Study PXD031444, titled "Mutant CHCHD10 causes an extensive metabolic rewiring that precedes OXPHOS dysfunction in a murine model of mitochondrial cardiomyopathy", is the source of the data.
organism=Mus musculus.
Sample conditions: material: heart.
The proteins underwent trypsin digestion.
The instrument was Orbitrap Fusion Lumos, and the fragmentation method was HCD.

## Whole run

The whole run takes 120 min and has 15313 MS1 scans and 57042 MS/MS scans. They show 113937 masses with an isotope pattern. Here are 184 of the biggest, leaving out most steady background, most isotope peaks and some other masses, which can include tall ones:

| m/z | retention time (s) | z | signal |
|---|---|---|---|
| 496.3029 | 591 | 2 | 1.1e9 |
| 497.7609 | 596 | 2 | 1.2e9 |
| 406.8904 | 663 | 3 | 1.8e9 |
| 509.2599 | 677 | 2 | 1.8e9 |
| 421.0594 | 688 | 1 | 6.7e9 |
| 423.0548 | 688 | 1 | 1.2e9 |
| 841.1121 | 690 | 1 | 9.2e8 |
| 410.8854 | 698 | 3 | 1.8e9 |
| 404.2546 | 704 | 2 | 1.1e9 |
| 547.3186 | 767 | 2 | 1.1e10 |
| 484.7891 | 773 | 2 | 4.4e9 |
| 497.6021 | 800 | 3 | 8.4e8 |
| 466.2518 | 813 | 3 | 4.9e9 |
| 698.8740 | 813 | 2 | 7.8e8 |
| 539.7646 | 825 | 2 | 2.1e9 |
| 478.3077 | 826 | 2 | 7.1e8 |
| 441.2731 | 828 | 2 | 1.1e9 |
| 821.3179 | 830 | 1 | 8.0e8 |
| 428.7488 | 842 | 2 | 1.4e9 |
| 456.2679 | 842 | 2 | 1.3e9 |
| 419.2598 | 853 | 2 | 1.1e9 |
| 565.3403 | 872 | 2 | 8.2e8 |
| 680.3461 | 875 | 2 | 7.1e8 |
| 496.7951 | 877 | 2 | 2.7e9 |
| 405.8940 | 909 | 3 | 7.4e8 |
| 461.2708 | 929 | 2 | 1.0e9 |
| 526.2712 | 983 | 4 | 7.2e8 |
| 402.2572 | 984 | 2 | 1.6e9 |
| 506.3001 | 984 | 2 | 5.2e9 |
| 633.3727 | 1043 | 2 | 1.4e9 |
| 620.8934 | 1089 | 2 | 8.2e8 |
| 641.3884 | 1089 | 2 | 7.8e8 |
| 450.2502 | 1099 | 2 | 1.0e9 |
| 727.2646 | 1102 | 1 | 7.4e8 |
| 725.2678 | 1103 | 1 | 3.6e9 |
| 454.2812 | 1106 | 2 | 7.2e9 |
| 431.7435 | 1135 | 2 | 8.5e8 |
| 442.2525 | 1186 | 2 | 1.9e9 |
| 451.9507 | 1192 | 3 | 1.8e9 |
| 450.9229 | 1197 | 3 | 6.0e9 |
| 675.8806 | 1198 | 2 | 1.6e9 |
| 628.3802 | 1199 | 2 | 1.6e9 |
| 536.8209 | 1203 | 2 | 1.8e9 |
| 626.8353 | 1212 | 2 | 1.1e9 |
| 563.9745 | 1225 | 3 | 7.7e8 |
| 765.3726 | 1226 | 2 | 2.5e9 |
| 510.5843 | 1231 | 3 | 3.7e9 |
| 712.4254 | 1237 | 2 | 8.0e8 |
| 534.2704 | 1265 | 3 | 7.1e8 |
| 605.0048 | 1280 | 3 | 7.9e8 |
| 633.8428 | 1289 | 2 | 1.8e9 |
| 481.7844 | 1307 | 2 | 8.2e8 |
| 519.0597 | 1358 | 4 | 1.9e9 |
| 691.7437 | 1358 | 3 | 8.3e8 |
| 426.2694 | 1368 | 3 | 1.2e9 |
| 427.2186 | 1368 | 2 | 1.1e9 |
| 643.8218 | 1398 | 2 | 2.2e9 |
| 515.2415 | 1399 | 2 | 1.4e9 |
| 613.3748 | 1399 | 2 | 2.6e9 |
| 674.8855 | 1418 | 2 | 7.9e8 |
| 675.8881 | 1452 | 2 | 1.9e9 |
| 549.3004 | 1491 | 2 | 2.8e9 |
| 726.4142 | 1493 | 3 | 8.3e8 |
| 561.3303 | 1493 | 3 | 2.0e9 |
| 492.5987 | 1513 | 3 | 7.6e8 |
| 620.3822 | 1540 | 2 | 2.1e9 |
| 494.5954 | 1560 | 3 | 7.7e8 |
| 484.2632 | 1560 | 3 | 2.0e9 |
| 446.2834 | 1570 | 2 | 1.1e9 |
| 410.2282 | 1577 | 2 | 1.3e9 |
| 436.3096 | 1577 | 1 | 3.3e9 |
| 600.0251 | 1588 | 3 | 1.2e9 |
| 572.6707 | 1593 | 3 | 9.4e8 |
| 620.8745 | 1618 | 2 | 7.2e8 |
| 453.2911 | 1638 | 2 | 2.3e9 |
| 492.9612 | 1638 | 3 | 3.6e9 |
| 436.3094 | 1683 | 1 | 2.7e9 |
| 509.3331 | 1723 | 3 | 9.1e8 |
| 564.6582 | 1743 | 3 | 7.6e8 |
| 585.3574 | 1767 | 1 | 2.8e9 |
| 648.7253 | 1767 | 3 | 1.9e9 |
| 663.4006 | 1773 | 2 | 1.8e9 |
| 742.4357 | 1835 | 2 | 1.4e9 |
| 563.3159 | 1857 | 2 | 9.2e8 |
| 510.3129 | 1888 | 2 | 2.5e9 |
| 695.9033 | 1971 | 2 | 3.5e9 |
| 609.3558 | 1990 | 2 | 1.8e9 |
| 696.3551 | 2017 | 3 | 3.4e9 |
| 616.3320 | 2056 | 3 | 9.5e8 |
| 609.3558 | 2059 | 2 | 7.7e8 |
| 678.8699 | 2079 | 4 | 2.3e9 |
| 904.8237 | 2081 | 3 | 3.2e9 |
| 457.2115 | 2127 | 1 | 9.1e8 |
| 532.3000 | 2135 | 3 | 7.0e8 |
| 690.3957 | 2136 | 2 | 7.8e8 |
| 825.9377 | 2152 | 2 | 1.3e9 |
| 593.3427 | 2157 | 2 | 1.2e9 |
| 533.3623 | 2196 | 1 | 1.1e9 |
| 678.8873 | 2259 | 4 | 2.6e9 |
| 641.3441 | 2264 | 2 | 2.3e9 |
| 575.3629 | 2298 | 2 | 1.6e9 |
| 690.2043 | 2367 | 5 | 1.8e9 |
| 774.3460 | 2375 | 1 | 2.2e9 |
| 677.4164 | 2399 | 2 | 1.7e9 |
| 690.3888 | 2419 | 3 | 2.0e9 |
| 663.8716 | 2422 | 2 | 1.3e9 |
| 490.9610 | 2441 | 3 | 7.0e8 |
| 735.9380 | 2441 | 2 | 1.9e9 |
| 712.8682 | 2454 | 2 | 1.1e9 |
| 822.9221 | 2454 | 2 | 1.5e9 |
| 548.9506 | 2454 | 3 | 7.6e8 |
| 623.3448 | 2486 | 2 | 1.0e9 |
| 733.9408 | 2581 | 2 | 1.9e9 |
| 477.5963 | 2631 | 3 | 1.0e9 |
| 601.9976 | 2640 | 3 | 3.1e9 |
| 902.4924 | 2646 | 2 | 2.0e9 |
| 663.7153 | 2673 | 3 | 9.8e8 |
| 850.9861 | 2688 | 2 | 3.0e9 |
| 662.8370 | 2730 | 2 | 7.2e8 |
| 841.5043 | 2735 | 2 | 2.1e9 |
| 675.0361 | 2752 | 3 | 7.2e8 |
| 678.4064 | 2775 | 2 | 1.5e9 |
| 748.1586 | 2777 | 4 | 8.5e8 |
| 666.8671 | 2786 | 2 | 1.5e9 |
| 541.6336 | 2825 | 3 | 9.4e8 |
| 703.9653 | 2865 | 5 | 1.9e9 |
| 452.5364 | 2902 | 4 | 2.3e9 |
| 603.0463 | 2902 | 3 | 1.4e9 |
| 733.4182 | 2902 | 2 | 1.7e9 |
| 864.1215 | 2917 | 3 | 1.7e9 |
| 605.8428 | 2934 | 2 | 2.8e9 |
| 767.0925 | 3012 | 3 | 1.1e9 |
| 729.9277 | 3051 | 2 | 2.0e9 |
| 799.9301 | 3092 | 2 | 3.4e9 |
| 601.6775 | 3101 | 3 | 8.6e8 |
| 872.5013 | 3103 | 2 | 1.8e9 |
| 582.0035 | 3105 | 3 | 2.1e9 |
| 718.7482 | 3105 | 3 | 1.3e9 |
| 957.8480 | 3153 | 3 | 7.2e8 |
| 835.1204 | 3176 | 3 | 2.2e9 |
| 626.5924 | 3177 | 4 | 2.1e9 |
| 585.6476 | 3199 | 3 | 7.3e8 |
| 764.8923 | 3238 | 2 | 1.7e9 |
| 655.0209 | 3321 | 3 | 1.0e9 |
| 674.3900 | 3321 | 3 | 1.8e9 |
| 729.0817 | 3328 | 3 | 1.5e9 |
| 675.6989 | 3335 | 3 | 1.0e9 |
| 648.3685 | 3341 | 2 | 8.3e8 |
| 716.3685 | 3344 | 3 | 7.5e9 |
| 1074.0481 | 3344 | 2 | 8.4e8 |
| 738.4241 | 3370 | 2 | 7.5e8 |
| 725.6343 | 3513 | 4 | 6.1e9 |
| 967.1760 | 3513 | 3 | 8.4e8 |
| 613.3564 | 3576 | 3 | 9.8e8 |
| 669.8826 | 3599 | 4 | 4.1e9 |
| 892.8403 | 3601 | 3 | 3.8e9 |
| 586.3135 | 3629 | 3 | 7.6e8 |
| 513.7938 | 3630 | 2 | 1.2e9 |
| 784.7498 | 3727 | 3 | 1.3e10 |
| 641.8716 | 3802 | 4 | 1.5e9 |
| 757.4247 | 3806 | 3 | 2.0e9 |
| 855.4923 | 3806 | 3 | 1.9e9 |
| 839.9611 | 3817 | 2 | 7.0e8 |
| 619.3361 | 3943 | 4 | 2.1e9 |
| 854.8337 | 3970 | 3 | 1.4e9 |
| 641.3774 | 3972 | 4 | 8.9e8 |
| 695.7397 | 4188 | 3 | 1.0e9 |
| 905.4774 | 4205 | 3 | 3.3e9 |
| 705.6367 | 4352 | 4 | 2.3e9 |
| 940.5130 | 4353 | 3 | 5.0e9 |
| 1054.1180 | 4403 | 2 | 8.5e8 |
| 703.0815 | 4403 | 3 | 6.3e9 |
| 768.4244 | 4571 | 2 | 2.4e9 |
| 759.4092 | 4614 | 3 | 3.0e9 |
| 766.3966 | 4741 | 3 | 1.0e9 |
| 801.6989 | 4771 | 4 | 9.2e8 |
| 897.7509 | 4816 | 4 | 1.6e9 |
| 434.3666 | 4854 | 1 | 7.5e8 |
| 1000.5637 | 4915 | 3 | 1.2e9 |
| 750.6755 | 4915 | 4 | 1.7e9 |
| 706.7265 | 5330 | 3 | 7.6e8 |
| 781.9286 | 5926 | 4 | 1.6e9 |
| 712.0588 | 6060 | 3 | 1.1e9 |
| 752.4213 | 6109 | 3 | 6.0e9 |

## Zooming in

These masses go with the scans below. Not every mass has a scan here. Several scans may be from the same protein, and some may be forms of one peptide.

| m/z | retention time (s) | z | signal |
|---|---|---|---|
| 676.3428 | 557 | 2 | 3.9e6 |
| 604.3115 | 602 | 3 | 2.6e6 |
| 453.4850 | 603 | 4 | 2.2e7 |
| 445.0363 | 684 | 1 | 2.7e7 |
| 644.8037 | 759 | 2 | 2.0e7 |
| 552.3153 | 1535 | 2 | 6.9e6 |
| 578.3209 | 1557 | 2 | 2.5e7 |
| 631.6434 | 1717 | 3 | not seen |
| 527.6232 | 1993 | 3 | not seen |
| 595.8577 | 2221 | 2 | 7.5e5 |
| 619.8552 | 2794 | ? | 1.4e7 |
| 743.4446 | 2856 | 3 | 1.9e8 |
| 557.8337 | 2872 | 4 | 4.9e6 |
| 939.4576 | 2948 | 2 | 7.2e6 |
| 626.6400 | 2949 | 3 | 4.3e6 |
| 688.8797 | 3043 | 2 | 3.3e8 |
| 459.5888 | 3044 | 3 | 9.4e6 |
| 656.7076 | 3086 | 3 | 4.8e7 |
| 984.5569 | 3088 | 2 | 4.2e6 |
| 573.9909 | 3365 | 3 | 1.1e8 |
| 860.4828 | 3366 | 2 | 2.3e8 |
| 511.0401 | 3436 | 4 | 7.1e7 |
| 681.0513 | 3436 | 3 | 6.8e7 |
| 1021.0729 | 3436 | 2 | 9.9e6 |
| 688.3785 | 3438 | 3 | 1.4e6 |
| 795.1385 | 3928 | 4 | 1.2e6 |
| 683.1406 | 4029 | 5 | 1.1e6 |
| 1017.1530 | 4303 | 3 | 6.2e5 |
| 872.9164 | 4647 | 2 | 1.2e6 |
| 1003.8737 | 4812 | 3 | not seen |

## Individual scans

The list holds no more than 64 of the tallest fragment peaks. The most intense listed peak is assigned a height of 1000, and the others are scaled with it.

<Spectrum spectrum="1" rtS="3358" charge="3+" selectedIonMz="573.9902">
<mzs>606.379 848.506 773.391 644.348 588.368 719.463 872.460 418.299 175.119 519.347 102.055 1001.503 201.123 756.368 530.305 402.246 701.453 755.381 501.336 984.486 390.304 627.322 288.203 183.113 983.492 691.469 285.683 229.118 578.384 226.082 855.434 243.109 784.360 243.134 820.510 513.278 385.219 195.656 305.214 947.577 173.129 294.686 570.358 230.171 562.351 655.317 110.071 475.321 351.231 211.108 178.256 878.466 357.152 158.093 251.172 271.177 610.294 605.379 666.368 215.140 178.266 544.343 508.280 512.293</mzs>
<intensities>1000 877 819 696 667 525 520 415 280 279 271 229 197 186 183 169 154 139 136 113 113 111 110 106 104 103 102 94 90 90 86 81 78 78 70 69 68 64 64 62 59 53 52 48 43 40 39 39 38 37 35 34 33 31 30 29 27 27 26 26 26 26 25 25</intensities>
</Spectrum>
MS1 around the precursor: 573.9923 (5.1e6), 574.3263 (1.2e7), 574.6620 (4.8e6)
Ions assigned: 175.119 y1 +R; 288.203 y2 +L; 402.246 y3 +N; 530.305 y4 +Q; 644.348 y5 +N; 773.391 y6 +E; 872.460 y7 +V; 1001.503 y8 +E; 418.299 b1 +(+304.21)-I; 519.347 b2 +T; 606.379 b3 +S; 719.463 b4 +L; 848.506 b5 +E; 947.577 b6 +V; 158.093 y1-NH3; 271.177 y2-NH3; 385.219 y3-NH3; 512.293 y4-H2O; 513.278 y4-NH3; 627.322 y5-NH3; 755.381 y6-H2O; 756.368 y6-NH3; 855.434 y7-NH3; 983.492 y8-H2O; 501.336 b2-H2O; 588.368 b3-H2O; 701.453 b4-H2O; 390.304 a1; 578.384 a3; 691.469 a4; 820.510 a5; 173.129 int. SL-CO; 183.113 int. SL-H2O; 201.123 int. SL; 211.108 int. EV-H2O; 215.140 int. LE-CO; 229.118 int. EV; 243.109 int. NQ; 243.134 int. LE; 357.152 int. NQN; 102.055 immonium E; 305.214 intact tag
First choice: (+304.21)-ITSLEVENQNLR
Probability: 99%
Not ruled out: none found

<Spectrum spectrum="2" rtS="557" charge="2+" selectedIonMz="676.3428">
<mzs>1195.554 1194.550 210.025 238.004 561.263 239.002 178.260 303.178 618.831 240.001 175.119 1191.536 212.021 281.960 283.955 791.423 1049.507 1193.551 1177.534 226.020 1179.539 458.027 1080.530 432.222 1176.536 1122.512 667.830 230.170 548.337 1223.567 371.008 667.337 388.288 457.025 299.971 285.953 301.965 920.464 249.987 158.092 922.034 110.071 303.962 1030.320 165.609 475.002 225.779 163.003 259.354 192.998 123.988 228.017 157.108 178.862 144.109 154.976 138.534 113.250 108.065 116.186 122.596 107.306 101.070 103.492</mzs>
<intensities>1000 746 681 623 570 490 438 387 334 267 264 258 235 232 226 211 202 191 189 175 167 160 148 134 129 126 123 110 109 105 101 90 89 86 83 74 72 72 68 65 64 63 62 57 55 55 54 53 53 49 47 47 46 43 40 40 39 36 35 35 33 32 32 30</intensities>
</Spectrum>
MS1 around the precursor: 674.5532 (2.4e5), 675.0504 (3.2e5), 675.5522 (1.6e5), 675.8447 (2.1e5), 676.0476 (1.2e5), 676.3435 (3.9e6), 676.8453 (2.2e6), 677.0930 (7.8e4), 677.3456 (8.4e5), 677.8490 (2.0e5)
Ions assigned: 175.119 y1 +R; 303.178 y2 +Q; 432.222 y3 +E; 561.263 y4 +E; 618.831 y7^2 +K(+304.21)QD; 548.337 b2 +DK(+304.21); 791.423 b4 +QD; 920.464 b5 +E; 1049.507 b6 +E; 157.108 y1-H2O; 158.092 y1-NH3; 667.337 prec-H2O^2; 667.830 prec-NH3^2; 101.070 immonium Q
First choice: DK(+304.21)QDEEQR
Probability: 99%
Not ruled out: none found

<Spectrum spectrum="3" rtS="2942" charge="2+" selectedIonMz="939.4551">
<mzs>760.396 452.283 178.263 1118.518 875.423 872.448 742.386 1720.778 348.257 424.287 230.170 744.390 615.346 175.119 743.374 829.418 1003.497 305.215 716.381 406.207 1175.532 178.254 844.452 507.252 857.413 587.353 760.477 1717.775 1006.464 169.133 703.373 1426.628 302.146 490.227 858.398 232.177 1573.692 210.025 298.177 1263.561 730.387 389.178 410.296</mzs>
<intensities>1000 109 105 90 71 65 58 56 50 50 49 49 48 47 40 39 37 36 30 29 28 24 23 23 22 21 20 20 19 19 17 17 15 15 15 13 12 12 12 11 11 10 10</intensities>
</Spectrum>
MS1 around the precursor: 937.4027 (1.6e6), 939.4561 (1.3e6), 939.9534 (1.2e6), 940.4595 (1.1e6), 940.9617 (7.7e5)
Ions assigned: 175.119 y1 +R; 406.207 y4 +SGS; 507.252 y5 +T; 703.373 y7 +PV; 760.396 y8 +G; 875.423 y9 +N(+0.98); 1006.464 y10 +M; 1263.561 y12 +EQ; 1426.628 y13 +Y; 452.283 b1 +(+304.21)-F; 615.346 b2 +Y; 744.390 b3 +E; 872.448 b4 +Q; 1003.497 b5 +M; 1118.518 b6 +N(+0.98); 1175.532 b7 +G; 302.146 y3-NH3; 389.178 y4-NH3; 490.227 y5-NH3; 742.386 y8-H2O; 743.374 y8-NH3; 857.413 y9-H2O; 858.398 y9-NH3; 424.287 a1; 587.353 a2; 844.452 a4; 298.177 int. PVT; 305.215 intact tag
First choice: (+304.21)-FYEQMN(+0.98)GPVTSGSR
Probability: 99%
Not ruled out: none found

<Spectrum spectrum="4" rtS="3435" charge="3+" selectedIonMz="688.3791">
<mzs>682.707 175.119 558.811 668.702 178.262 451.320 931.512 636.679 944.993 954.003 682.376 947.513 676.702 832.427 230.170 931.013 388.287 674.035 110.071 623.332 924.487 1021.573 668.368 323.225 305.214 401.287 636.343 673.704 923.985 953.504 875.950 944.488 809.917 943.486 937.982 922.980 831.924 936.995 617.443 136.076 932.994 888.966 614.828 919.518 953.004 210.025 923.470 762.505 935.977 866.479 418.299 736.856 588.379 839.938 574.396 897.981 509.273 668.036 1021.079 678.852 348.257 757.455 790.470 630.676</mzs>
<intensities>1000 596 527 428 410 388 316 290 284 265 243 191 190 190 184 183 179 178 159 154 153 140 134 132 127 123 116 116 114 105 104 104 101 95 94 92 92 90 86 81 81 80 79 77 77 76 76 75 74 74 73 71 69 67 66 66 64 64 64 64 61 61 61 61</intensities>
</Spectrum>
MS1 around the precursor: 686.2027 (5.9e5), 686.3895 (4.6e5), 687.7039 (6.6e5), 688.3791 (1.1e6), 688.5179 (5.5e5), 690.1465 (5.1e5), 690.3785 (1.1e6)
Ions assigned: 175.119 y1 +R; 401.287 y3 +LL; 509.273 y9^2; 558.811 y10^2 +V; 623.332 y11^2 +E; 418.299 b1 +(+304.21)-L; 574.396 b2 +R; 947.513 b5 +DEE; 831.924 b12^2; 678.852 y12-H2O^2; 736.856 y13-NH3^2; 919.518 a5; 682.376 prec-H2O^3; 682.707 prec-NH3^3; 110.071 immonium H; 305.214 intact tag
First choice: (+304.21)-LRDEEVHTGLGELLR + a sodium ion in place of a proton (+21.982 Da) (site open)
Probability: 90%
Not ruled out: none found

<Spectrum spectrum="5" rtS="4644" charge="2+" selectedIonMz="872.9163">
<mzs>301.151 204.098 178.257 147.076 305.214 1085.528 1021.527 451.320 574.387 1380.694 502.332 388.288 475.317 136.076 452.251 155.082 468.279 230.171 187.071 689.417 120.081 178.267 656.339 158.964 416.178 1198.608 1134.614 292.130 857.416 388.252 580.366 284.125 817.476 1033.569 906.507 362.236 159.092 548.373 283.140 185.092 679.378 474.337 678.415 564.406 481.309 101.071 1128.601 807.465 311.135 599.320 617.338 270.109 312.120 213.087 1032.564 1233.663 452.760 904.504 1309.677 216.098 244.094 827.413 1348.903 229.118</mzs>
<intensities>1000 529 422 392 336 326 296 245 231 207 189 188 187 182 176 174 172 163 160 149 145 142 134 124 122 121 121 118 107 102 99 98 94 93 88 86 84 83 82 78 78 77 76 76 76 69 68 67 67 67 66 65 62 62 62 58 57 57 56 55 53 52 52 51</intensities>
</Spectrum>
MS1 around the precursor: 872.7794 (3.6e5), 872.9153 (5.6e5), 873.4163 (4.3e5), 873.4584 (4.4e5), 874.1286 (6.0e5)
Ions assigned: 147.076 y1 +Q; 204.098 y2 +G; 301.151 y3 +P; 416.178 y4 +D; 452.251 b1 +(+304.21)-M(+15.99); 599.320 b2 +F; 656.339 b3 +G; 857.416 b5 +SN; 1085.528 b7 +LD; 1198.608 b8 +L; 187.071 y2-NH3; 283.140 y3-H2O; 284.125 y3-NH3; 679.378 b4-CH4SO; 906.507 b6-CH4SO; 1021.527 b7-CH4SO; 1134.614 b8-CH4SO; 270.109 int. DPG; 292.130 int. FGS; 101.071 immonium Q; 120.081 immonium F; 305.214 intact tag
First choice: (+304.21)-M(+15.99)FGSNLDLMDPGQ
Probability: 99%
Not ruled out: none found

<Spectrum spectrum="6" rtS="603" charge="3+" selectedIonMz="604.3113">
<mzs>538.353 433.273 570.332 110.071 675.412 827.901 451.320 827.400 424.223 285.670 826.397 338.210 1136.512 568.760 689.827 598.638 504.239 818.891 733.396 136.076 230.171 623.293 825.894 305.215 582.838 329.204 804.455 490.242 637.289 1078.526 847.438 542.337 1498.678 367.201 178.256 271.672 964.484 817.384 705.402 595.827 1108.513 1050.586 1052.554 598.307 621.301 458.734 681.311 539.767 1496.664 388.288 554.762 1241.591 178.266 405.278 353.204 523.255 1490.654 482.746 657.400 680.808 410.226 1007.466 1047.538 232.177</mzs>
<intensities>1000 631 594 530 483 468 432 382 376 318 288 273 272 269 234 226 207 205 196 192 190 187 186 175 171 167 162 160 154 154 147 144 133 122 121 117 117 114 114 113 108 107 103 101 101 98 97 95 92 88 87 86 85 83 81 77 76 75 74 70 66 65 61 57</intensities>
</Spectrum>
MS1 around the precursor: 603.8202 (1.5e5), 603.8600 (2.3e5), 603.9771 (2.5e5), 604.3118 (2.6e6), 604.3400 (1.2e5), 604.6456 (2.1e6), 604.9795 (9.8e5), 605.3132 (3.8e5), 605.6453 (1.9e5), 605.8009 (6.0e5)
Ions assigned: 451.320 y1 +K(+304.21); 538.353 y2 +S; 675.412 y3 +H; 338.210 y3^2; 804.455 y4 +E; 964.484 y5 +C(+57.02); 482.746 y5^2; 1078.526 y6 +N; 539.767 y6^2; 1241.591 y7 +Y; 621.301 y7^2; 689.827 y8^2 +H; 433.273 b1 +(+304.21)-Q; 570.332 b2 +H; 285.670 b2^2; 733.396 b3 +Y; 367.201 b3^2; 847.438 b4 +N; 424.223 b4^2; 1007.466 b5 +C(+57.02); 504.239 b5^2; 1136.512 b6 +E; 568.760 b6^2; 637.289 b7^2 +H; 680.808 b8^2 +S; 657.400 y3-H2O; 329.204 y3-H2O^2; 681.311 y8-NH3^2; 405.278 a1; 542.337 a2; 705.402 a3; 1108.513 a6; 598.307 prec-H2O^3; 598.638 prec-NH3^3; 110.071 immonium H; 136.076 immonium Y; 305.215 intact tag
First choice: (+304.21)-QHYNC(+57.02)EHSK(+304.21)
Probability: 99%
Not ruled out: none found

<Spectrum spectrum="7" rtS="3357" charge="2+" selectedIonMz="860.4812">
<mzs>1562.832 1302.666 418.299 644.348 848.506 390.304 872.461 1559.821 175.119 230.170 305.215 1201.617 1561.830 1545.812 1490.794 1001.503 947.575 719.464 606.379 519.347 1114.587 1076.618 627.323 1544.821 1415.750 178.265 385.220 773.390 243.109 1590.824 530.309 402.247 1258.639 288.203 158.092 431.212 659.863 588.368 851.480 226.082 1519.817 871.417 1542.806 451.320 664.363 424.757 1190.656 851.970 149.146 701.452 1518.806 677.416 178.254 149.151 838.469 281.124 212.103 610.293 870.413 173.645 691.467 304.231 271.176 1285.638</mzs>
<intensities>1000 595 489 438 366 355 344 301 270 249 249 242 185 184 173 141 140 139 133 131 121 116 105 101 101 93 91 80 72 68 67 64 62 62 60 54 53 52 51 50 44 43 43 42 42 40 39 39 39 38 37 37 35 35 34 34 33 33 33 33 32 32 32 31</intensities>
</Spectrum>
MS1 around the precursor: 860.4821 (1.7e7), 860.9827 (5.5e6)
The same neutral mass as scan 1, at another charge and at about the same time. Recurring here: scan 1's y1, y2, y3, y4, y5, y6, y7 and y8.
Ions assigned: 175.119 y1 +R; 288.203 y2 +L; 402.247 y3 +N; 530.309 y4 +Q; 644.348 y5 +N; 773.390 y6 +E; 872.461 y7 +V; 1001.503 y8 +E; 1114.587 y9 +L; 1201.617 y10 +S; 1302.666 y11 +T; 418.299 b1 +(+304.21)-I; 519.347 b2 +T; 606.379 b3 +S; 719.464 b4 +L; 848.506 b5 +E; 947.575 b6 +V; 1076.618 b7 +E; 1190.656 b8 +N; 158.092 y1-NH3; 271.176 y2-NH3; 385.220 y3-NH3; 627.323 y5-NH3; 1285.638 y11-NH3; 588.368 b3-H2O; 701.452 b4-H2O; 390.304 a1; 691.467 a4; 851.480 prec-H2O^2; 851.970 prec-NH3^2; 243.109 int. NQ; 431.212 int. TSLE; 305.215 intact tag
First choice: (+304.21)-ITSLEVENQNLR
Probability: 99%
Not ruled out: none found

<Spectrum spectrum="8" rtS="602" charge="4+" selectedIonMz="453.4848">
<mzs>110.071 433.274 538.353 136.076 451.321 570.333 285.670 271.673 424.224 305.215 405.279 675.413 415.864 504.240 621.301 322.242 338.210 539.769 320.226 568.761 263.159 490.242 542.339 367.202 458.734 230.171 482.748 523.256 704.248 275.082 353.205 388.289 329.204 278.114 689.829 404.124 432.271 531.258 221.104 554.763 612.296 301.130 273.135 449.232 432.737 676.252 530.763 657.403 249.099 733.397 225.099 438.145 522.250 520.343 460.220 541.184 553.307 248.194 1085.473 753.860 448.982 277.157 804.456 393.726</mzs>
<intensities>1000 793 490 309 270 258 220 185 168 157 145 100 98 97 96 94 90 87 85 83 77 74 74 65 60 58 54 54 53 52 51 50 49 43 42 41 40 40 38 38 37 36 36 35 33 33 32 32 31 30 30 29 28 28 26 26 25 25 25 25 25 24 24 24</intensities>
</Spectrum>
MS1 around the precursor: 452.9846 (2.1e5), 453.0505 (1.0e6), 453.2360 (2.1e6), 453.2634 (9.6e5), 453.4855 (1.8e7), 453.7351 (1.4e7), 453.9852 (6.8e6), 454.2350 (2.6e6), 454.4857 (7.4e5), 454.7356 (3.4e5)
Same neutral mass as scan 6, in a different charge state and at about the same time. Shared peaks include scan 6's y2, y3, y3^2, y4, y5^2, y6^2, y7^2 and y8^2.
Ions assigned: 451.321 y1 +K(+304.21); 538.353 y2 +S; 675.413 y3 +H; 338.210 y3^2; 804.456 y4 +E; 482.748 y5^2 +C(+57.02); 539.769 y6^2 +N; 621.301 y7^2 +Y; 689.829 y8^2 +H; 460.220 y8^3; 433.274 b1 +(+304.21)-Q; 570.333 b2 +H; 285.670 b2^2; 733.397 b3 +Y; 367.202 b3^2; 424.224 b4^2 +N; 504.240 b5^2 +C(+57.02); 568.761 b6^2 +E; 520.343 y2-H2O; 657.403 y3-H2O; 329.204 y3-H2O^2; 393.726 y4-H2O^2; 530.763 y6-H2O^2; 531.258 y6-NH3^2; 612.296 y7-H2O^2; 553.307 b2-NH3; 277.157 b2-NH3^2; 405.279 a1; 542.339 a2; 448.982 prec-H2O^4; 449.232 prec-NH3^4; 225.099 int. HS; 273.135 int. HY-CO; 275.082 int. NC(+57.02); 278.114 int. YN; 301.130 int. HY; 404.124 int. NC(+57.02)E; 438.145 int. YNC(+57.02); 541.184 int. NC(+57.02)EH; 110.071 immonium H; 136.076 immonium Y; 305.215 intact tag
First choice: (+304.21)-QHYNC(+57.02)EHSK(+304.21)
Probability: 99%
Not ruled out: none found

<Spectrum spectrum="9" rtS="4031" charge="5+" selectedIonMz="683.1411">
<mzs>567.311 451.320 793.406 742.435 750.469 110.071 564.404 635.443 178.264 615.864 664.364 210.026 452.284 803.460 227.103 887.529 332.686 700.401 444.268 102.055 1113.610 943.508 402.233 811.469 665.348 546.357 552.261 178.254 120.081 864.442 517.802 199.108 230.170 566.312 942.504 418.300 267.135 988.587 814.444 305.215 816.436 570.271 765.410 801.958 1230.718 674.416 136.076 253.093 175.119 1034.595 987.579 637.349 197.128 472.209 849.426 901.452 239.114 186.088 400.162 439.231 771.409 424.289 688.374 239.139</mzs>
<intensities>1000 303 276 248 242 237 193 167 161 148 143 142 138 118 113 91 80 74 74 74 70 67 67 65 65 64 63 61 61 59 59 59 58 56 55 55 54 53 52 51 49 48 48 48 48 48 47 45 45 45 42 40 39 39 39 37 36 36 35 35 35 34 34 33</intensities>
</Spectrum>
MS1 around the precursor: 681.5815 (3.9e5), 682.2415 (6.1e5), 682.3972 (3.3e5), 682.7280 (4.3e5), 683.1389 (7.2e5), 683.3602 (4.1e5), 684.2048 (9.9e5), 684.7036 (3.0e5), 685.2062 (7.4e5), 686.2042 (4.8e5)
Ions assigned: no assignments
First choice: none found

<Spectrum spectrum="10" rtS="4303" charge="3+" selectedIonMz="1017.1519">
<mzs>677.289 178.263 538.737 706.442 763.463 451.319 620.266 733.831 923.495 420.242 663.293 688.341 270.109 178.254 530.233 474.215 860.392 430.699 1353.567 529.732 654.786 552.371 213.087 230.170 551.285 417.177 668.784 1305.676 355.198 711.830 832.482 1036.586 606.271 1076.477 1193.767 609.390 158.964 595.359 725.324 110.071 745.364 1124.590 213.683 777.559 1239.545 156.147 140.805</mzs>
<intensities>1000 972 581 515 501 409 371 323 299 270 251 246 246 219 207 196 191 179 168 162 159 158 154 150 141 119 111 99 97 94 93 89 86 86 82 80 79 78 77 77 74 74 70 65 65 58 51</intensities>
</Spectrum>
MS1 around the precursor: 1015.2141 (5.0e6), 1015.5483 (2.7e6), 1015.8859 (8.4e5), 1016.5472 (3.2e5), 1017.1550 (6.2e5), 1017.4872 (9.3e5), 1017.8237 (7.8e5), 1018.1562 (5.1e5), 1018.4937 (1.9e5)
Ions assigned: 451.319 y1 +K(+304.21); 552.371 y2 +T; 609.390 y3 +G; 706.442 y4 +P; 763.463 y5 +G; 923.495 y6 +C(+57.02); 1036.586 y7 +I; 1305.676 y10 +GPD; 420.242 b1 +(+304.21)-D; 551.285 b2 +M; 688.341 b3 +H; 745.364 b4 +G; 860.392 b5 +D; 430.699 b5^2; 474.215 b6^2 +S; 538.737 b7^2 +E; 620.266 b8^2 +Y; 1353.567 b9 +N; 677.289 b9^2; 733.831 b10^2 +I; 529.732 b7-H2O^2; 668.784 b9-NH3^2; 725.324 b10-NH3^2; 213.087 int. PD; 270.109 int. GPD; 417.177 int. FGPD; 110.071 immonium H; 530.233 b7-H2O^2 iso1
First choice: (+304.21)-DMHGDSEYNIMFGPDIC(+57.02)GPGTK(+304.21)
Probability: 99%
Not ruled out: none found

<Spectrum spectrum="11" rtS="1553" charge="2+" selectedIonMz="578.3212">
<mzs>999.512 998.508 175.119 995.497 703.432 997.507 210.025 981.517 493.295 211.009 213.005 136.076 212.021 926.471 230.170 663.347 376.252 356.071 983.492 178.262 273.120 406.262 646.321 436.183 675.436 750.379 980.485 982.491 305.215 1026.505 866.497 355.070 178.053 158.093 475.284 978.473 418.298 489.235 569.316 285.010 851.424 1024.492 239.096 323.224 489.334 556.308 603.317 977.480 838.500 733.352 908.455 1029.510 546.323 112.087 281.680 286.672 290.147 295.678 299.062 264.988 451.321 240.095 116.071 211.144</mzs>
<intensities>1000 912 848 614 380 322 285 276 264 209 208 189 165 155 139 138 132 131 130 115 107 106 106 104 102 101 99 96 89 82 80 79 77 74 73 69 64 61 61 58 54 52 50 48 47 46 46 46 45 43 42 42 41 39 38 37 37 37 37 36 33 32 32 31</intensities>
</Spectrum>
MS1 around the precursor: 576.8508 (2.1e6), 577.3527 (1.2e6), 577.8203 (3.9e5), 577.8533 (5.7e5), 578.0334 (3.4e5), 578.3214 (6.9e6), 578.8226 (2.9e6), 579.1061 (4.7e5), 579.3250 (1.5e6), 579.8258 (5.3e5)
Ions assigned: 175.119 y1 +R; 290.147 y2 +D; 663.347 y5 +PLY; 750.379 y6 +S; 406.262 b1 +(+304.21)-T; 493.295 b2 +S; 703.432 b4 +PL; 866.497 b5 +Y; 981.517 b6 +D; 158.093 y1-NH3; 273.120 y2-NH3; 436.183 y3-NH3; 646.321 y5-NH3; 733.352 y6-NH3; 475.284 b2-H2O; 675.436 a4; 838.500 a5; 569.316 prec-H2O^2; 489.235 int. PLYD; 112.087 immonium R-NH3; 136.076 immonium Y; 305.215 intact tag
First choice: (+304.21)-TSPLYDR
Probability: 98%
Not ruled out: none found

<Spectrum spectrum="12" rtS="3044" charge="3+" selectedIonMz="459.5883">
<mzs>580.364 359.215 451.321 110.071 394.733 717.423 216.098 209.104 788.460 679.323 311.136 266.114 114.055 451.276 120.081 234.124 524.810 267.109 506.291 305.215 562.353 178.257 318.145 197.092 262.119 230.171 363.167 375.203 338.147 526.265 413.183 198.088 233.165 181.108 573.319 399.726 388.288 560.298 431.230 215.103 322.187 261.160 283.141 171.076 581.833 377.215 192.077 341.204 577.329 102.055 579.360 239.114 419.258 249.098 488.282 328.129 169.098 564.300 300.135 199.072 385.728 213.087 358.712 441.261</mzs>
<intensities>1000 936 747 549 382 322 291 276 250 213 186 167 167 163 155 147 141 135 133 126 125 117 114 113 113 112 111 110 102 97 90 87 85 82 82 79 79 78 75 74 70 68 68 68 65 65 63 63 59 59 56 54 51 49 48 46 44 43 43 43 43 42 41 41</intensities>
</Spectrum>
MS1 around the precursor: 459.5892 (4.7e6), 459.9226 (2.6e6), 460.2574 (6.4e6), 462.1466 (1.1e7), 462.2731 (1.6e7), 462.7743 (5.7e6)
Ions assigned: 451.321 y1 +K(+304.21); 580.364 y2 +E; 717.423 y3 +H; 359.215 y3^2; 788.460 y4 +A; 394.733 y4^2; 451.276 y5^2 +L; 524.810 y6^2 +F; 581.833 y7^2 +N; 114.055 b1 +(+42.01)-A; 215.103 b2 +T; 562.353 y2-H2O; 385.728 y4-H2O^2; 573.319 y7-NH3^2; 197.092 b2-H2O; 311.136 b3-H2O; 181.108 int. AH-CO; 198.088 int. TN-H2O; 209.104 int. AH; 216.098 int. TN; 233.165 int. FL-CO; 234.124 int. NF-CO; 239.114 int. HE-CO; 249.098 int. HE-H2O; 261.160 int. FL; 262.119 int. NF; 267.109 int. HE; 322.187 int. LAH; 338.147 int. AHE; 363.167 int. TNF; 375.203 int. NFL; 102.055 immonium E; 110.071 immonium H; 120.081 immonium F; 305.215 intact tag
First choice: (+42.01)-ATNFLAHEK(+304.21)
Probability: 99%
Not ruled out: none found

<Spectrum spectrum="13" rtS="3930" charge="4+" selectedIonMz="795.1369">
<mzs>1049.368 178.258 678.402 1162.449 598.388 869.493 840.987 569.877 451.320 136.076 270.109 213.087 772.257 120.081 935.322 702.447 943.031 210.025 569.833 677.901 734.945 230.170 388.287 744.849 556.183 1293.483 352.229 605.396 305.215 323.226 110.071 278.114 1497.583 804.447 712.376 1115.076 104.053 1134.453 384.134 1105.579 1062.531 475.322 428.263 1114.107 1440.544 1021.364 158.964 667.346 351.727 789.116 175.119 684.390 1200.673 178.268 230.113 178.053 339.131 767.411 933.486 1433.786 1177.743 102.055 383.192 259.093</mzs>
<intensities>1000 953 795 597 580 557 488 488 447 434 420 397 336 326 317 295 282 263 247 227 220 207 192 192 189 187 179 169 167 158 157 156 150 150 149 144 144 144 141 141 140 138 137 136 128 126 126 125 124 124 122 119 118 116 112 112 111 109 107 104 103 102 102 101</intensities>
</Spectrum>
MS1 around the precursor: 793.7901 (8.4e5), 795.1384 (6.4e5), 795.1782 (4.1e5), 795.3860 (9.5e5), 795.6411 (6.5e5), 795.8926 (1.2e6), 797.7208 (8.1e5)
Ions assigned: 451.320 y1 +K(+304.21); 569.877 y5^2; 598.388 y6^2 +G; 678.402 y7^2 +C(+57.02); 734.945 y8^2 +I; 840.987 y10^2 +PD; 869.493 y11^2 +G; 943.031 y12^2 +F; 384.134 b3 +DMH; 556.183 b5 +GD; 772.257 b7 +SE; 935.322 b8 +Y; 1049.368 b9 +N; 1162.449 b10 +I; 1293.483 b11 +M; 1497.583 b13 +FG; 1021.364 a9; 1134.453 a10; 213.087 int. PD; 270.109 int. GPD; 278.114 int. YN; 383.192 int. GPDI; 102.055 immonium E; 104.053 immonium M; 110.071 immonium H; 120.081 immonium F; 136.076 immonium Y; 305.215 intact tag
First choice: DMHGDSEYNIMFGPDIC(+57.02)GPGTK(+304.21)K(+304.21)
Probability: 99%
Not ruled out: none found

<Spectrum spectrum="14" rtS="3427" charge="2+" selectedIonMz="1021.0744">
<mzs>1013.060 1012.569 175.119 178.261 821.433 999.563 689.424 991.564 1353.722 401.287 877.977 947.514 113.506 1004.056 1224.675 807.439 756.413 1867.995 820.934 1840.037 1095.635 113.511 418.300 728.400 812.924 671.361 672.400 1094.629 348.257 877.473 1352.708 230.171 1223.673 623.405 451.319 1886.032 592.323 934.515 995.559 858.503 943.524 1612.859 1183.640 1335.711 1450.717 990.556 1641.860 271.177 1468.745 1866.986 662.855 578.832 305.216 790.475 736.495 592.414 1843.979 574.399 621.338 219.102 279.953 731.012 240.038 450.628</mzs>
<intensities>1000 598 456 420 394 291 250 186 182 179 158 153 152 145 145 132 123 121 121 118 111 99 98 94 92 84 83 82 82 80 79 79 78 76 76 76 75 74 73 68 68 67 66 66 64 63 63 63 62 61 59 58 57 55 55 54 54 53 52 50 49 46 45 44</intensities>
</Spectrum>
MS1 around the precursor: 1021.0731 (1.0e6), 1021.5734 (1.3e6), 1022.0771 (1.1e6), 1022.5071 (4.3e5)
Against scan 4, the neutral mass is about 21.98 Da lighter. Recurring here: scan 4's b1, b2, b5, y1 and y3. Moved by the same mass, divided by the ion's charge: scan 4's b12^2 to 820.934.
Ions assigned: 175.119 y1 +R; 401.287 y3 +LL; 858.503 y8; 995.559 y9 +H; 1094.629 y10 +V; 1223.673 y11 +E; 1352.708 y12 +E; 418.300 b1 +(+304.21)-L; 574.399 b2 +R; 689.424 b3 +D; 947.514 b5 +EE; 1183.640 b7 +VH; 592.323 b7^2; 671.361 b9^2 +TG; 756.413 b11^2 +LG; 820.934 b12^2 +E; 877.473 b13^2 +L; 271.177 y2-NH3; 1450.717 y13-NH3; 672.400 b3-NH3; 1012.569 prec-NH3^2; 305.216 intact tag; 877.977 b13^2 iso1; 1095.635 y10 iso1
First choice: (+304.21)-LRDEEVHTGLGELLR
Probability: 99%
Not ruled out: none found

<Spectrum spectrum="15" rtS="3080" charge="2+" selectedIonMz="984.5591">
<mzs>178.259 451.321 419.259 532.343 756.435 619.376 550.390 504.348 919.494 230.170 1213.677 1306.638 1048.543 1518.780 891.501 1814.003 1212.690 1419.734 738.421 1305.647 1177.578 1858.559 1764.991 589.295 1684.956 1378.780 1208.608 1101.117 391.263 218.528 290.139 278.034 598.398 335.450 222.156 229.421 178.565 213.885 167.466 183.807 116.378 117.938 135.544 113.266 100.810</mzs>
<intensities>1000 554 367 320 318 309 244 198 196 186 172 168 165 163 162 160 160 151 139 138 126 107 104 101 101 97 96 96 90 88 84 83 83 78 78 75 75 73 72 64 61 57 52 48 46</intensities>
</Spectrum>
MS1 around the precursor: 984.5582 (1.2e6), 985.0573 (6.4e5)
Ions assigned: 451.321 y1 +K(+304.21); 550.390 y2 +V; 1212.690 y7; 419.259 b1 +(+304.21)-N; 532.343 b2 +I; 619.376 b3 +S; 756.435 b4 +H; 919.494 b5 +Y; 1048.543 b6 +E; 1177.578 b7 +E; 589.295 b7^2; 1305.647 b8 +Q; 738.421 b4-H2O; 391.263 a1; 504.348 a2; 891.501 a5
First choice: (+304.21)-NISHYEEQLVK(+304.21)
Probability: 99%
Not ruled out: none found

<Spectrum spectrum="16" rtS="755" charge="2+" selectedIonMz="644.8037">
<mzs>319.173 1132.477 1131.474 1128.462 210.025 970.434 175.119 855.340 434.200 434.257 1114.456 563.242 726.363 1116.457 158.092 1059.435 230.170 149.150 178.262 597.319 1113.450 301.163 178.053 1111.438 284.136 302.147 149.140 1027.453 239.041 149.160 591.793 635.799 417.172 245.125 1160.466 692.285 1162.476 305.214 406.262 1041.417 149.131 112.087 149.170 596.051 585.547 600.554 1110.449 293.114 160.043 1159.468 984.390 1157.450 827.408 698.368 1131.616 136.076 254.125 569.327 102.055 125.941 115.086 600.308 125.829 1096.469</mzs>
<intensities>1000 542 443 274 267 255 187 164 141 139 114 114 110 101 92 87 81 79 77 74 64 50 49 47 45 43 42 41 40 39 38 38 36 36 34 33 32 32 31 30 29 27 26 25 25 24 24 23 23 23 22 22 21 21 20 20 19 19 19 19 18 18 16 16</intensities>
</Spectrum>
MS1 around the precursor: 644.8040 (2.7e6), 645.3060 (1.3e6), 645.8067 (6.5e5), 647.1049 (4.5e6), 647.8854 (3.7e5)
Ions assigned: 175.119 y1 +R; 319.173 y3 +GS; 434.200 y4 +D; 563.242 y5 +E; 692.285 y6 +E; 855.340 y7 +Y; 434.257 b1 +(+304.21)-E; 597.319 b2 +Y; 726.363 b3 +E; 970.434 b5 +ED; 1027.453 b6 +G; 158.092 y1-NH3; 245.125 y2-NH3; 301.163 y3-H2O; 302.147 y3-NH3; 417.172 y4-NH3; 1096.469 b7-H2O; 406.262 a1; 569.327 a2; 698.368 a3; 635.799 prec-H2O^2; 293.114 int. YE; 102.055 immonium E; 112.087 immonium R-NH3; 136.076 immonium Y; 305.214 intact tag
First choice: (+304.21)-EYEEDGSR
Probability: 99%
Not ruled out: none found

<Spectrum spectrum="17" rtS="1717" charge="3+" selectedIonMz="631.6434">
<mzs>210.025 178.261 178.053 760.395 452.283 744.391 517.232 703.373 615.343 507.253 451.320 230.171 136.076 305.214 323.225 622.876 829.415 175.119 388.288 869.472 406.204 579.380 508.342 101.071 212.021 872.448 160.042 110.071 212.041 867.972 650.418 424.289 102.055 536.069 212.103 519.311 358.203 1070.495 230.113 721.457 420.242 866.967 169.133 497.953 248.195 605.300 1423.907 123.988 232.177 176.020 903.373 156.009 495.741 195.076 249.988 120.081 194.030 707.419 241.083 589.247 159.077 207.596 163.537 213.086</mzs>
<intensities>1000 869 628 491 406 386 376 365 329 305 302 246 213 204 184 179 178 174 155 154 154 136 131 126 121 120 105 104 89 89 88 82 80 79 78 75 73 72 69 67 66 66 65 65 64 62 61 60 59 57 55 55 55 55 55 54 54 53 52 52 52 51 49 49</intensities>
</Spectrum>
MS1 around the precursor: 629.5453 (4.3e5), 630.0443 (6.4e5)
Relative to scan 3, the neutral mass is about 15.01 Da heavier. The peaks in common include scan 3's b2, b3, b4, y1, y4, y5, y7 and y8.
Ions assigned: 175.119 y1 +R; 406.204 y4 +SGS; 507.253 y5 +T; 703.373 y7 +PV; 760.395 y8 +G; 452.283 b1 +(+304.21)-F; 615.343 b2 +Y; 744.391 b3 +E; 872.448 b4 +Q; 424.289 a1; 101.071 immonium Q; 102.055 immonium E; 120.081 immonium F; 136.076 immonium Y; 305.214 intact tag
First choice: (+304.21)-FYEQM(+15.99)NGPVTSGSR
Probability: 99%
Not ruled out: none found

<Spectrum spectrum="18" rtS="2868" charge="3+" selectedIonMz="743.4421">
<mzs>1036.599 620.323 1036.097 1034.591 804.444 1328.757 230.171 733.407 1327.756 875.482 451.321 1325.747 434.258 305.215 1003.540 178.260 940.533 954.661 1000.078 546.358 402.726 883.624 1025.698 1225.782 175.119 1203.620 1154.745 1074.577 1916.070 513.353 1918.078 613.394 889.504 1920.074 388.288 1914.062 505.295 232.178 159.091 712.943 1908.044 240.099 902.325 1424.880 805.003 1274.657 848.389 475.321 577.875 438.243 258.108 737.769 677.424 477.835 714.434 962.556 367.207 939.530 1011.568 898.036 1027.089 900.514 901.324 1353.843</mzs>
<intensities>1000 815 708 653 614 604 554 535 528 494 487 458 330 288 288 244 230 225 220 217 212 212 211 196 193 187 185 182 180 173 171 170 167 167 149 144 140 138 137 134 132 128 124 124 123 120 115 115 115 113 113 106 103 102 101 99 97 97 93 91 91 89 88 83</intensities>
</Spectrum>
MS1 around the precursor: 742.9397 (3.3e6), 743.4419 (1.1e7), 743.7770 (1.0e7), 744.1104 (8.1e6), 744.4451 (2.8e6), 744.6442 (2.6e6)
Ions assigned: 451.321 y1 +K(+304.21); 883.624 y2 +K(+304.21); 954.661 y3 +A; 477.835 y3^2; 1025.698 y4 +A; 513.353 y4^2; 1154.745 y5 +E; 577.875 y5^2; 1225.782 y6 +A; 613.394 y6^2; 1353.843 y7 +Q; 677.424 y7^2; 1424.880 y8 +A; 712.943 y8^2; 805.003 y10^2 +LA; 898.036 y12^2 +AD; 434.258 b1 +(+304.21)-E; 505.295 b2 +A; 620.323 b3 +D; 733.407 b4 +L; 804.444 b5 +A; 875.482 b6 +A; 1003.540 b7 +Q; 1074.577 b8 +A; 1203.620 b9 +E; 1274.657 b10 +A; 889.504 b12^2 +AK(+304.21); 737.769 prec-NH3^3; 305.215 intact tag
First choice: (+304.21)-EADLAAQAEAAK(+304.21)K(+304.21)
Probability: 99%
Not ruled out: none found

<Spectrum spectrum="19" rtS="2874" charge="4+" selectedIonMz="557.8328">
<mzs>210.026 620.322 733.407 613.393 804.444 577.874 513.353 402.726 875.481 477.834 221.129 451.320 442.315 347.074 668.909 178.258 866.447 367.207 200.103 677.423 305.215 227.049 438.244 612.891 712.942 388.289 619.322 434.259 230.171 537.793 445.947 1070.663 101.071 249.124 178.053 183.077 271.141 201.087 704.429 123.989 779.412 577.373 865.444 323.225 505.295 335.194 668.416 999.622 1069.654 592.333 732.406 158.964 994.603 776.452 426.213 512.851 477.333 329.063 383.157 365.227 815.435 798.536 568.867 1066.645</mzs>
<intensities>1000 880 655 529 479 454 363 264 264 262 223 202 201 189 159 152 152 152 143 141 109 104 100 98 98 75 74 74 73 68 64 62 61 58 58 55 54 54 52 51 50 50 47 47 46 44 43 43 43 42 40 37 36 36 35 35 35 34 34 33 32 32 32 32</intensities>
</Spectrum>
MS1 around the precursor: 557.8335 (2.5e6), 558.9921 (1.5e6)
The same neutral mass as scan 18, at another charge and at about the same time. Shared peaks include scan 18's b6, y1, y3^2, y4^2, y5^2, y6^2, y7^2 and y8^2.
Ions assigned: 451.320 y1 +K(+304.21); 442.315 y2^2 +K(+304.21); 477.834 y3^2 +A; 513.353 y4^2 +A; 577.874 y5^2 +E; 613.393 y6^2 +A; 677.423 y7^2 +Q; 712.942 y8^2 +A; 434.259 b1 +(+304.21)-E; 505.295 b2 +A; 620.322 b3 +D; 733.407 b4 +L; 804.444 b5 +A; 875.481 b6 +A; 568.867 y5-H2O^2; 668.416 y7-H2O^2; 668.909 y7-NH3^2; 704.429 y8-NH3^2; 592.333 a3; 776.452 a5; 183.077 int. AE-H2O; 200.103 int. AQ; 201.087 int. AE; 271.141 int. AAQ; 101.071 immonium Q; 305.215 intact tag
First choice: (+304.21)-EADLAAQAEAAK(+304.21)K(+304.21)
Probability: 99%
Not ruled out: none found

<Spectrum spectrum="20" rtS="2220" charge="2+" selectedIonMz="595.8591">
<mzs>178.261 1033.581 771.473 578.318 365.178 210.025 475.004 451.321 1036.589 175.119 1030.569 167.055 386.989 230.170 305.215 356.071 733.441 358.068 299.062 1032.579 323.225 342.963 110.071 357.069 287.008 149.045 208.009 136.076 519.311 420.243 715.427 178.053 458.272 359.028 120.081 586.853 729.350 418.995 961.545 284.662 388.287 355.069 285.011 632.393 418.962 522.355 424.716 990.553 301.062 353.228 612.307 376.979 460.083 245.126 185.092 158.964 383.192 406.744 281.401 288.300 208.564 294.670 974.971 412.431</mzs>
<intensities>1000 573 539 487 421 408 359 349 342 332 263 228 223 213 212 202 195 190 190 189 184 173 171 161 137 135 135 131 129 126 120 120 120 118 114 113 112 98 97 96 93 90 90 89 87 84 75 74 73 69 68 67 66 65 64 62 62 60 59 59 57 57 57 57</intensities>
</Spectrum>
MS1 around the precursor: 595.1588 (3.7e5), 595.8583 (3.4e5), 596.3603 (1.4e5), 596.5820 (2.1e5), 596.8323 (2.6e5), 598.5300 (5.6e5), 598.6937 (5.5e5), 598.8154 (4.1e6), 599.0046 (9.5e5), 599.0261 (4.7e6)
Ions assigned: 175.119 y1 +R; 458.272 y4 +PVS; 771.473 y7 +VLT; 420.243 b1 +(+304.21)-D; 519.311 b2 +V; 632.393 b3 +L; 733.441 b4 +T; 245.126 y2-NH3; 715.427 b4-H2O; 586.853 prec-H2O^2; 305.215 intact tag
First choice: (+304.21)-DVLTPVSR
Probability: 95%
Not ruled out: none found

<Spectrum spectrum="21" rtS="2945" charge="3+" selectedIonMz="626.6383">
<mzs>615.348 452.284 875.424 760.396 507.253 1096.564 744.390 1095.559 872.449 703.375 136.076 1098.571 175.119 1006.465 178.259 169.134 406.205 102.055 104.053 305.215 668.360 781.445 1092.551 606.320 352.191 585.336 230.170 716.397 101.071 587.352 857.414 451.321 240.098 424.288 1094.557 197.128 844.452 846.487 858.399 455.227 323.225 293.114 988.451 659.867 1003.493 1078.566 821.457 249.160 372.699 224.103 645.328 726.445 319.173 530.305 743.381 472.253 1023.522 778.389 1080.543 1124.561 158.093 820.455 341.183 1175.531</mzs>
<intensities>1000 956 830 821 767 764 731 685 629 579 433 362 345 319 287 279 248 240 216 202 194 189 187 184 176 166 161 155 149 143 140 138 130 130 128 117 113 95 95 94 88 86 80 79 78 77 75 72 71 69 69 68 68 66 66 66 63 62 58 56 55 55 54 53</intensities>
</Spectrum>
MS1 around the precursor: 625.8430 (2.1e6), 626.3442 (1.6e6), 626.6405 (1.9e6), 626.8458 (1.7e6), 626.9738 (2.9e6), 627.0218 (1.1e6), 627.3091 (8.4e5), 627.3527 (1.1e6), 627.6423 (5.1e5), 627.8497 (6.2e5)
The same neutral mass as scan 3, in a different charge state and at about the same time. The peaks in common include scan 3's b7, y1, y4, y5, y7, y8, y9 and y10.
Ions assigned: 175.119 y1 +R; 319.173 y3 +GS; 406.205 y4 +S; 507.253 y5 +T; 606.320 y6 +V; 703.375 y7 +P; 352.191 y7^2; 760.396 y8 +G; 875.424 y9 +N(+0.98); 1006.465 y10 +M; 452.284 b1 +(+304.21)-F; 615.348 b2 +Y; 744.390 b3 +E; 872.449 b4 +Q; 1003.493 b5 +M; 1175.531 b7 +N(+0.98)G; 158.093 y1-NH3; 857.414 y9-H2O; 858.399 y9-NH3; 988.451 y10-H2O; 424.288 a1; 587.352 a2; 716.397 a3; 844.452 a4; 169.134 int. PV-CO; 197.128 int. PV; 293.114 int. YE; 101.071 immonium Q; 102.055 immonium E; 104.053 immonium M; 136.076 immonium Y; 305.215 intact tag
First choice: (+304.21)-FYEQMN(+0.98)GPVTSGSR
Probability: 99%
Not ruled out: none found

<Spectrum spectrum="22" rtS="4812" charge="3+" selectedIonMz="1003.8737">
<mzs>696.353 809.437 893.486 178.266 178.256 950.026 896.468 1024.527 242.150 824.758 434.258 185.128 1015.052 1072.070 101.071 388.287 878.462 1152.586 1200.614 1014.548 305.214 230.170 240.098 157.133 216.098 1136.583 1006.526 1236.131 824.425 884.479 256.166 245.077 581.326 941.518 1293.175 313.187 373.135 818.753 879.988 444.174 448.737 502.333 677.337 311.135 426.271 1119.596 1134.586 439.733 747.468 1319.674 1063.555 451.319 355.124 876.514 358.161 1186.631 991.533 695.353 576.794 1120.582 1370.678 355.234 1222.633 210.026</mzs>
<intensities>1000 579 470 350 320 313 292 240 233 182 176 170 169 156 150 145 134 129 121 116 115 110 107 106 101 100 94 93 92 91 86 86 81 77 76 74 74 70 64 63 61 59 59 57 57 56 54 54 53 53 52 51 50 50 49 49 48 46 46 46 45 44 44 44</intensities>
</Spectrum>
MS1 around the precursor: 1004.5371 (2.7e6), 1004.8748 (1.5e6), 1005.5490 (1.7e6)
Ions assigned: no assignments
First choice: no confident match

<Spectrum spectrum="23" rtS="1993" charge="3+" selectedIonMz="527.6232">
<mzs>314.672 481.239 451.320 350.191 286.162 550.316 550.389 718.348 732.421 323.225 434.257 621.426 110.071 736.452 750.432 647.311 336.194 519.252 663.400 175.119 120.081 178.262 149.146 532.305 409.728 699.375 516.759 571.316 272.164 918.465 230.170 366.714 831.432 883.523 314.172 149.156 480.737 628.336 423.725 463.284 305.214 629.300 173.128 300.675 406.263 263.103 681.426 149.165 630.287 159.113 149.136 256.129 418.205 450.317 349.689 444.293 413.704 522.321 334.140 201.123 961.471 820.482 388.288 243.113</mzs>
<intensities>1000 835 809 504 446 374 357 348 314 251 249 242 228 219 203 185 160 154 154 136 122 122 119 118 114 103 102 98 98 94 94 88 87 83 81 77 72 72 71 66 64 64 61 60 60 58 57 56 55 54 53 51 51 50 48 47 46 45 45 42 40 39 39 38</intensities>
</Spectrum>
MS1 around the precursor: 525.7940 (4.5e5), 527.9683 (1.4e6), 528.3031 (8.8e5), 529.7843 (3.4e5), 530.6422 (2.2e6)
Ions assigned: 175.119 y1 +R; 418.205 y3 +QD; 519.252 y4 +T; 647.311 y5 +Q; 718.348 y6 +A; 831.432 y7 +L; 918.465 y8 +S; 406.263 b1 +(+304.21)-T; 463.284 b2 +G; 550.316 b3 +S; 663.400 b4 +I; 750.432 b5 +S; 629.300 y5-H2O; 630.287 y5-NH3; 532.305 b3-H2O; 732.421 b5-H2O; 522.321 a3; 305.214 intact tag
First choice: (+304.21)-TGSISLAQTQDR
Probability: 99%
Not ruled out: none found
Looks chimeric with: (+304.21)-EHGAFDAVK(+304.21) [z=3] - 451.320 y1; 550.389 y2; 571.316 b2; 621.426 y3; 628.336 b3; 699.375 b4; 736.452 y4; 883.523 y5; 961.471 b6

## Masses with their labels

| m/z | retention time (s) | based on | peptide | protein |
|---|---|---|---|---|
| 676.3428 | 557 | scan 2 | DK(+304.21)QDEEQR | Calr |
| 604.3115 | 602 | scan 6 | (+304.21)-QHYNC(+57.02)EHSK(+304.21) | Serpinh1 |
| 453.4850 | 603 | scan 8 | (+304.21)-QHYNC(+57.02)EHSK(+304.21) | Serpinh1 |
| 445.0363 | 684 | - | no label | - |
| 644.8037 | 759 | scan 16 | (+304.21)-EYEEDGSR | Actr1b |
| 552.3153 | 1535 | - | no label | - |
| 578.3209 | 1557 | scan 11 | (+304.21)-TSPLYDR | Pdpr |
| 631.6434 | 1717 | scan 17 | (+304.21)-FYEQM(+15.99)NGPVTSGSR | Eef1d |
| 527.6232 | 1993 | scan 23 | (+304.21)-TGSISLAQTQDR | Pdpr |
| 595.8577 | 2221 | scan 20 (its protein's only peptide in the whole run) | (+304.21)-DVLTPVSR | Fto (rests on one peptide) |
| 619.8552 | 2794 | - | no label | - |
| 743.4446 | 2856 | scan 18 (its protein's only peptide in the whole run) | (+304.21)-EADLAAQAEAAK(+304.21)K(+304.21) | Mrpl11 (rests on one peptide) |
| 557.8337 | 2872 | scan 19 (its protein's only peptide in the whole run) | (+304.21)-EADLAAQAEAAK(+304.21)K(+304.21) | Mrpl11 (rests on one peptide) |
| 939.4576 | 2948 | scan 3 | (+304.21)-FYEQMN(+0.98)GPVTSGSR | Eef1d |
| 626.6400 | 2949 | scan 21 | (+304.21)-FYEQMN(+0.98)GPVTSGSR | Eef1d |
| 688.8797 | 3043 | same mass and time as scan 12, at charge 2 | (+42.01)-ATNFLAHEK(+304.21) | Eef1d |
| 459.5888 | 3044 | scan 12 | (+42.01)-ATNFLAHEK(+304.21) | Eef1d |
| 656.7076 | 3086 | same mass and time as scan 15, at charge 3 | (+304.21)-NISHYEEQLVK(+304.21) | Prkar2a |
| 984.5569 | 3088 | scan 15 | (+304.21)-NISHYEEQLVK(+304.21) | Prkar2a |
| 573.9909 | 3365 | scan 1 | (+304.21)-ITSLEVENQNLR | Eef1d |
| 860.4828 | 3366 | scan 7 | (+304.21)-ITSLEVENQNLR | Eef1d |
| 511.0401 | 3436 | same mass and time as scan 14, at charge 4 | (+304.21)-LRDEEVHTGLGELLR | Serpinh1 |
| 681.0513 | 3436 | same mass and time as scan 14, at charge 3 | (+304.21)-LRDEEVHTGLGELLR | Serpinh1 |
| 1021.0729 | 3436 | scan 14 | (+304.21)-LRDEEVHTGLGELLR | Serpinh1 |
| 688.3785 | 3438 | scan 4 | (+304.21)-LRDEEVHTGLGELLR + a sodium ion in place of a proton (+21.982 Da) (site open) | Serpinh1 |
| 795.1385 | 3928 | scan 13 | DMHGDSEYNIMFGPDIC(+57.02)GPGTK(+304.21)K(+304.21) | Calr |
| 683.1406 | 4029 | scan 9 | no label | - |
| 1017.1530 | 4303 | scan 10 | (+304.21)-DMHGDSEYNIMFGPDIC(+57.02)GPGTK(+304.21) | Calr |
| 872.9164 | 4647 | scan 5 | (+304.21)-M(+15.99)FGSNLDLMDPGQ | Prkar2a |
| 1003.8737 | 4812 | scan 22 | no label | - |

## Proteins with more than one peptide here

- Scans 1, 3, 7, 12, 17 and 21: 3 peptides of Elongation factor 1-delta (Eef1d, P57776). These scans cover residues 2-10, 25-38 and 84-95 of its 281 residues.
- Scans 2, 10 and 13: 3 peptides of Calreticulin (Calr, P14211). These scans cover residues 121-143 and 359-366 of its 416 residues.
- Scans 4, 6, 8 and 14: 2 peptides of Serpin H1 (Serpinh1, P19324). These scans cover residues 101-115 and 151-159 of its 417 residues.
- Scans 5 and 15: 2 peptides of cAMP-dependent protein kinase type II-alpha regulatory subunit (Prkar2a, P12367). These scans cover residues 378-401 of its 401 residues.
- Scans 11 and 23: 2 peptides of Pyruvate dehydrogenase phosphatase regulatory subunit, mitochondrial (Pdpr, Q7TSQ8). These scans cover residues 124-135 and 458-464 of its 878 residues.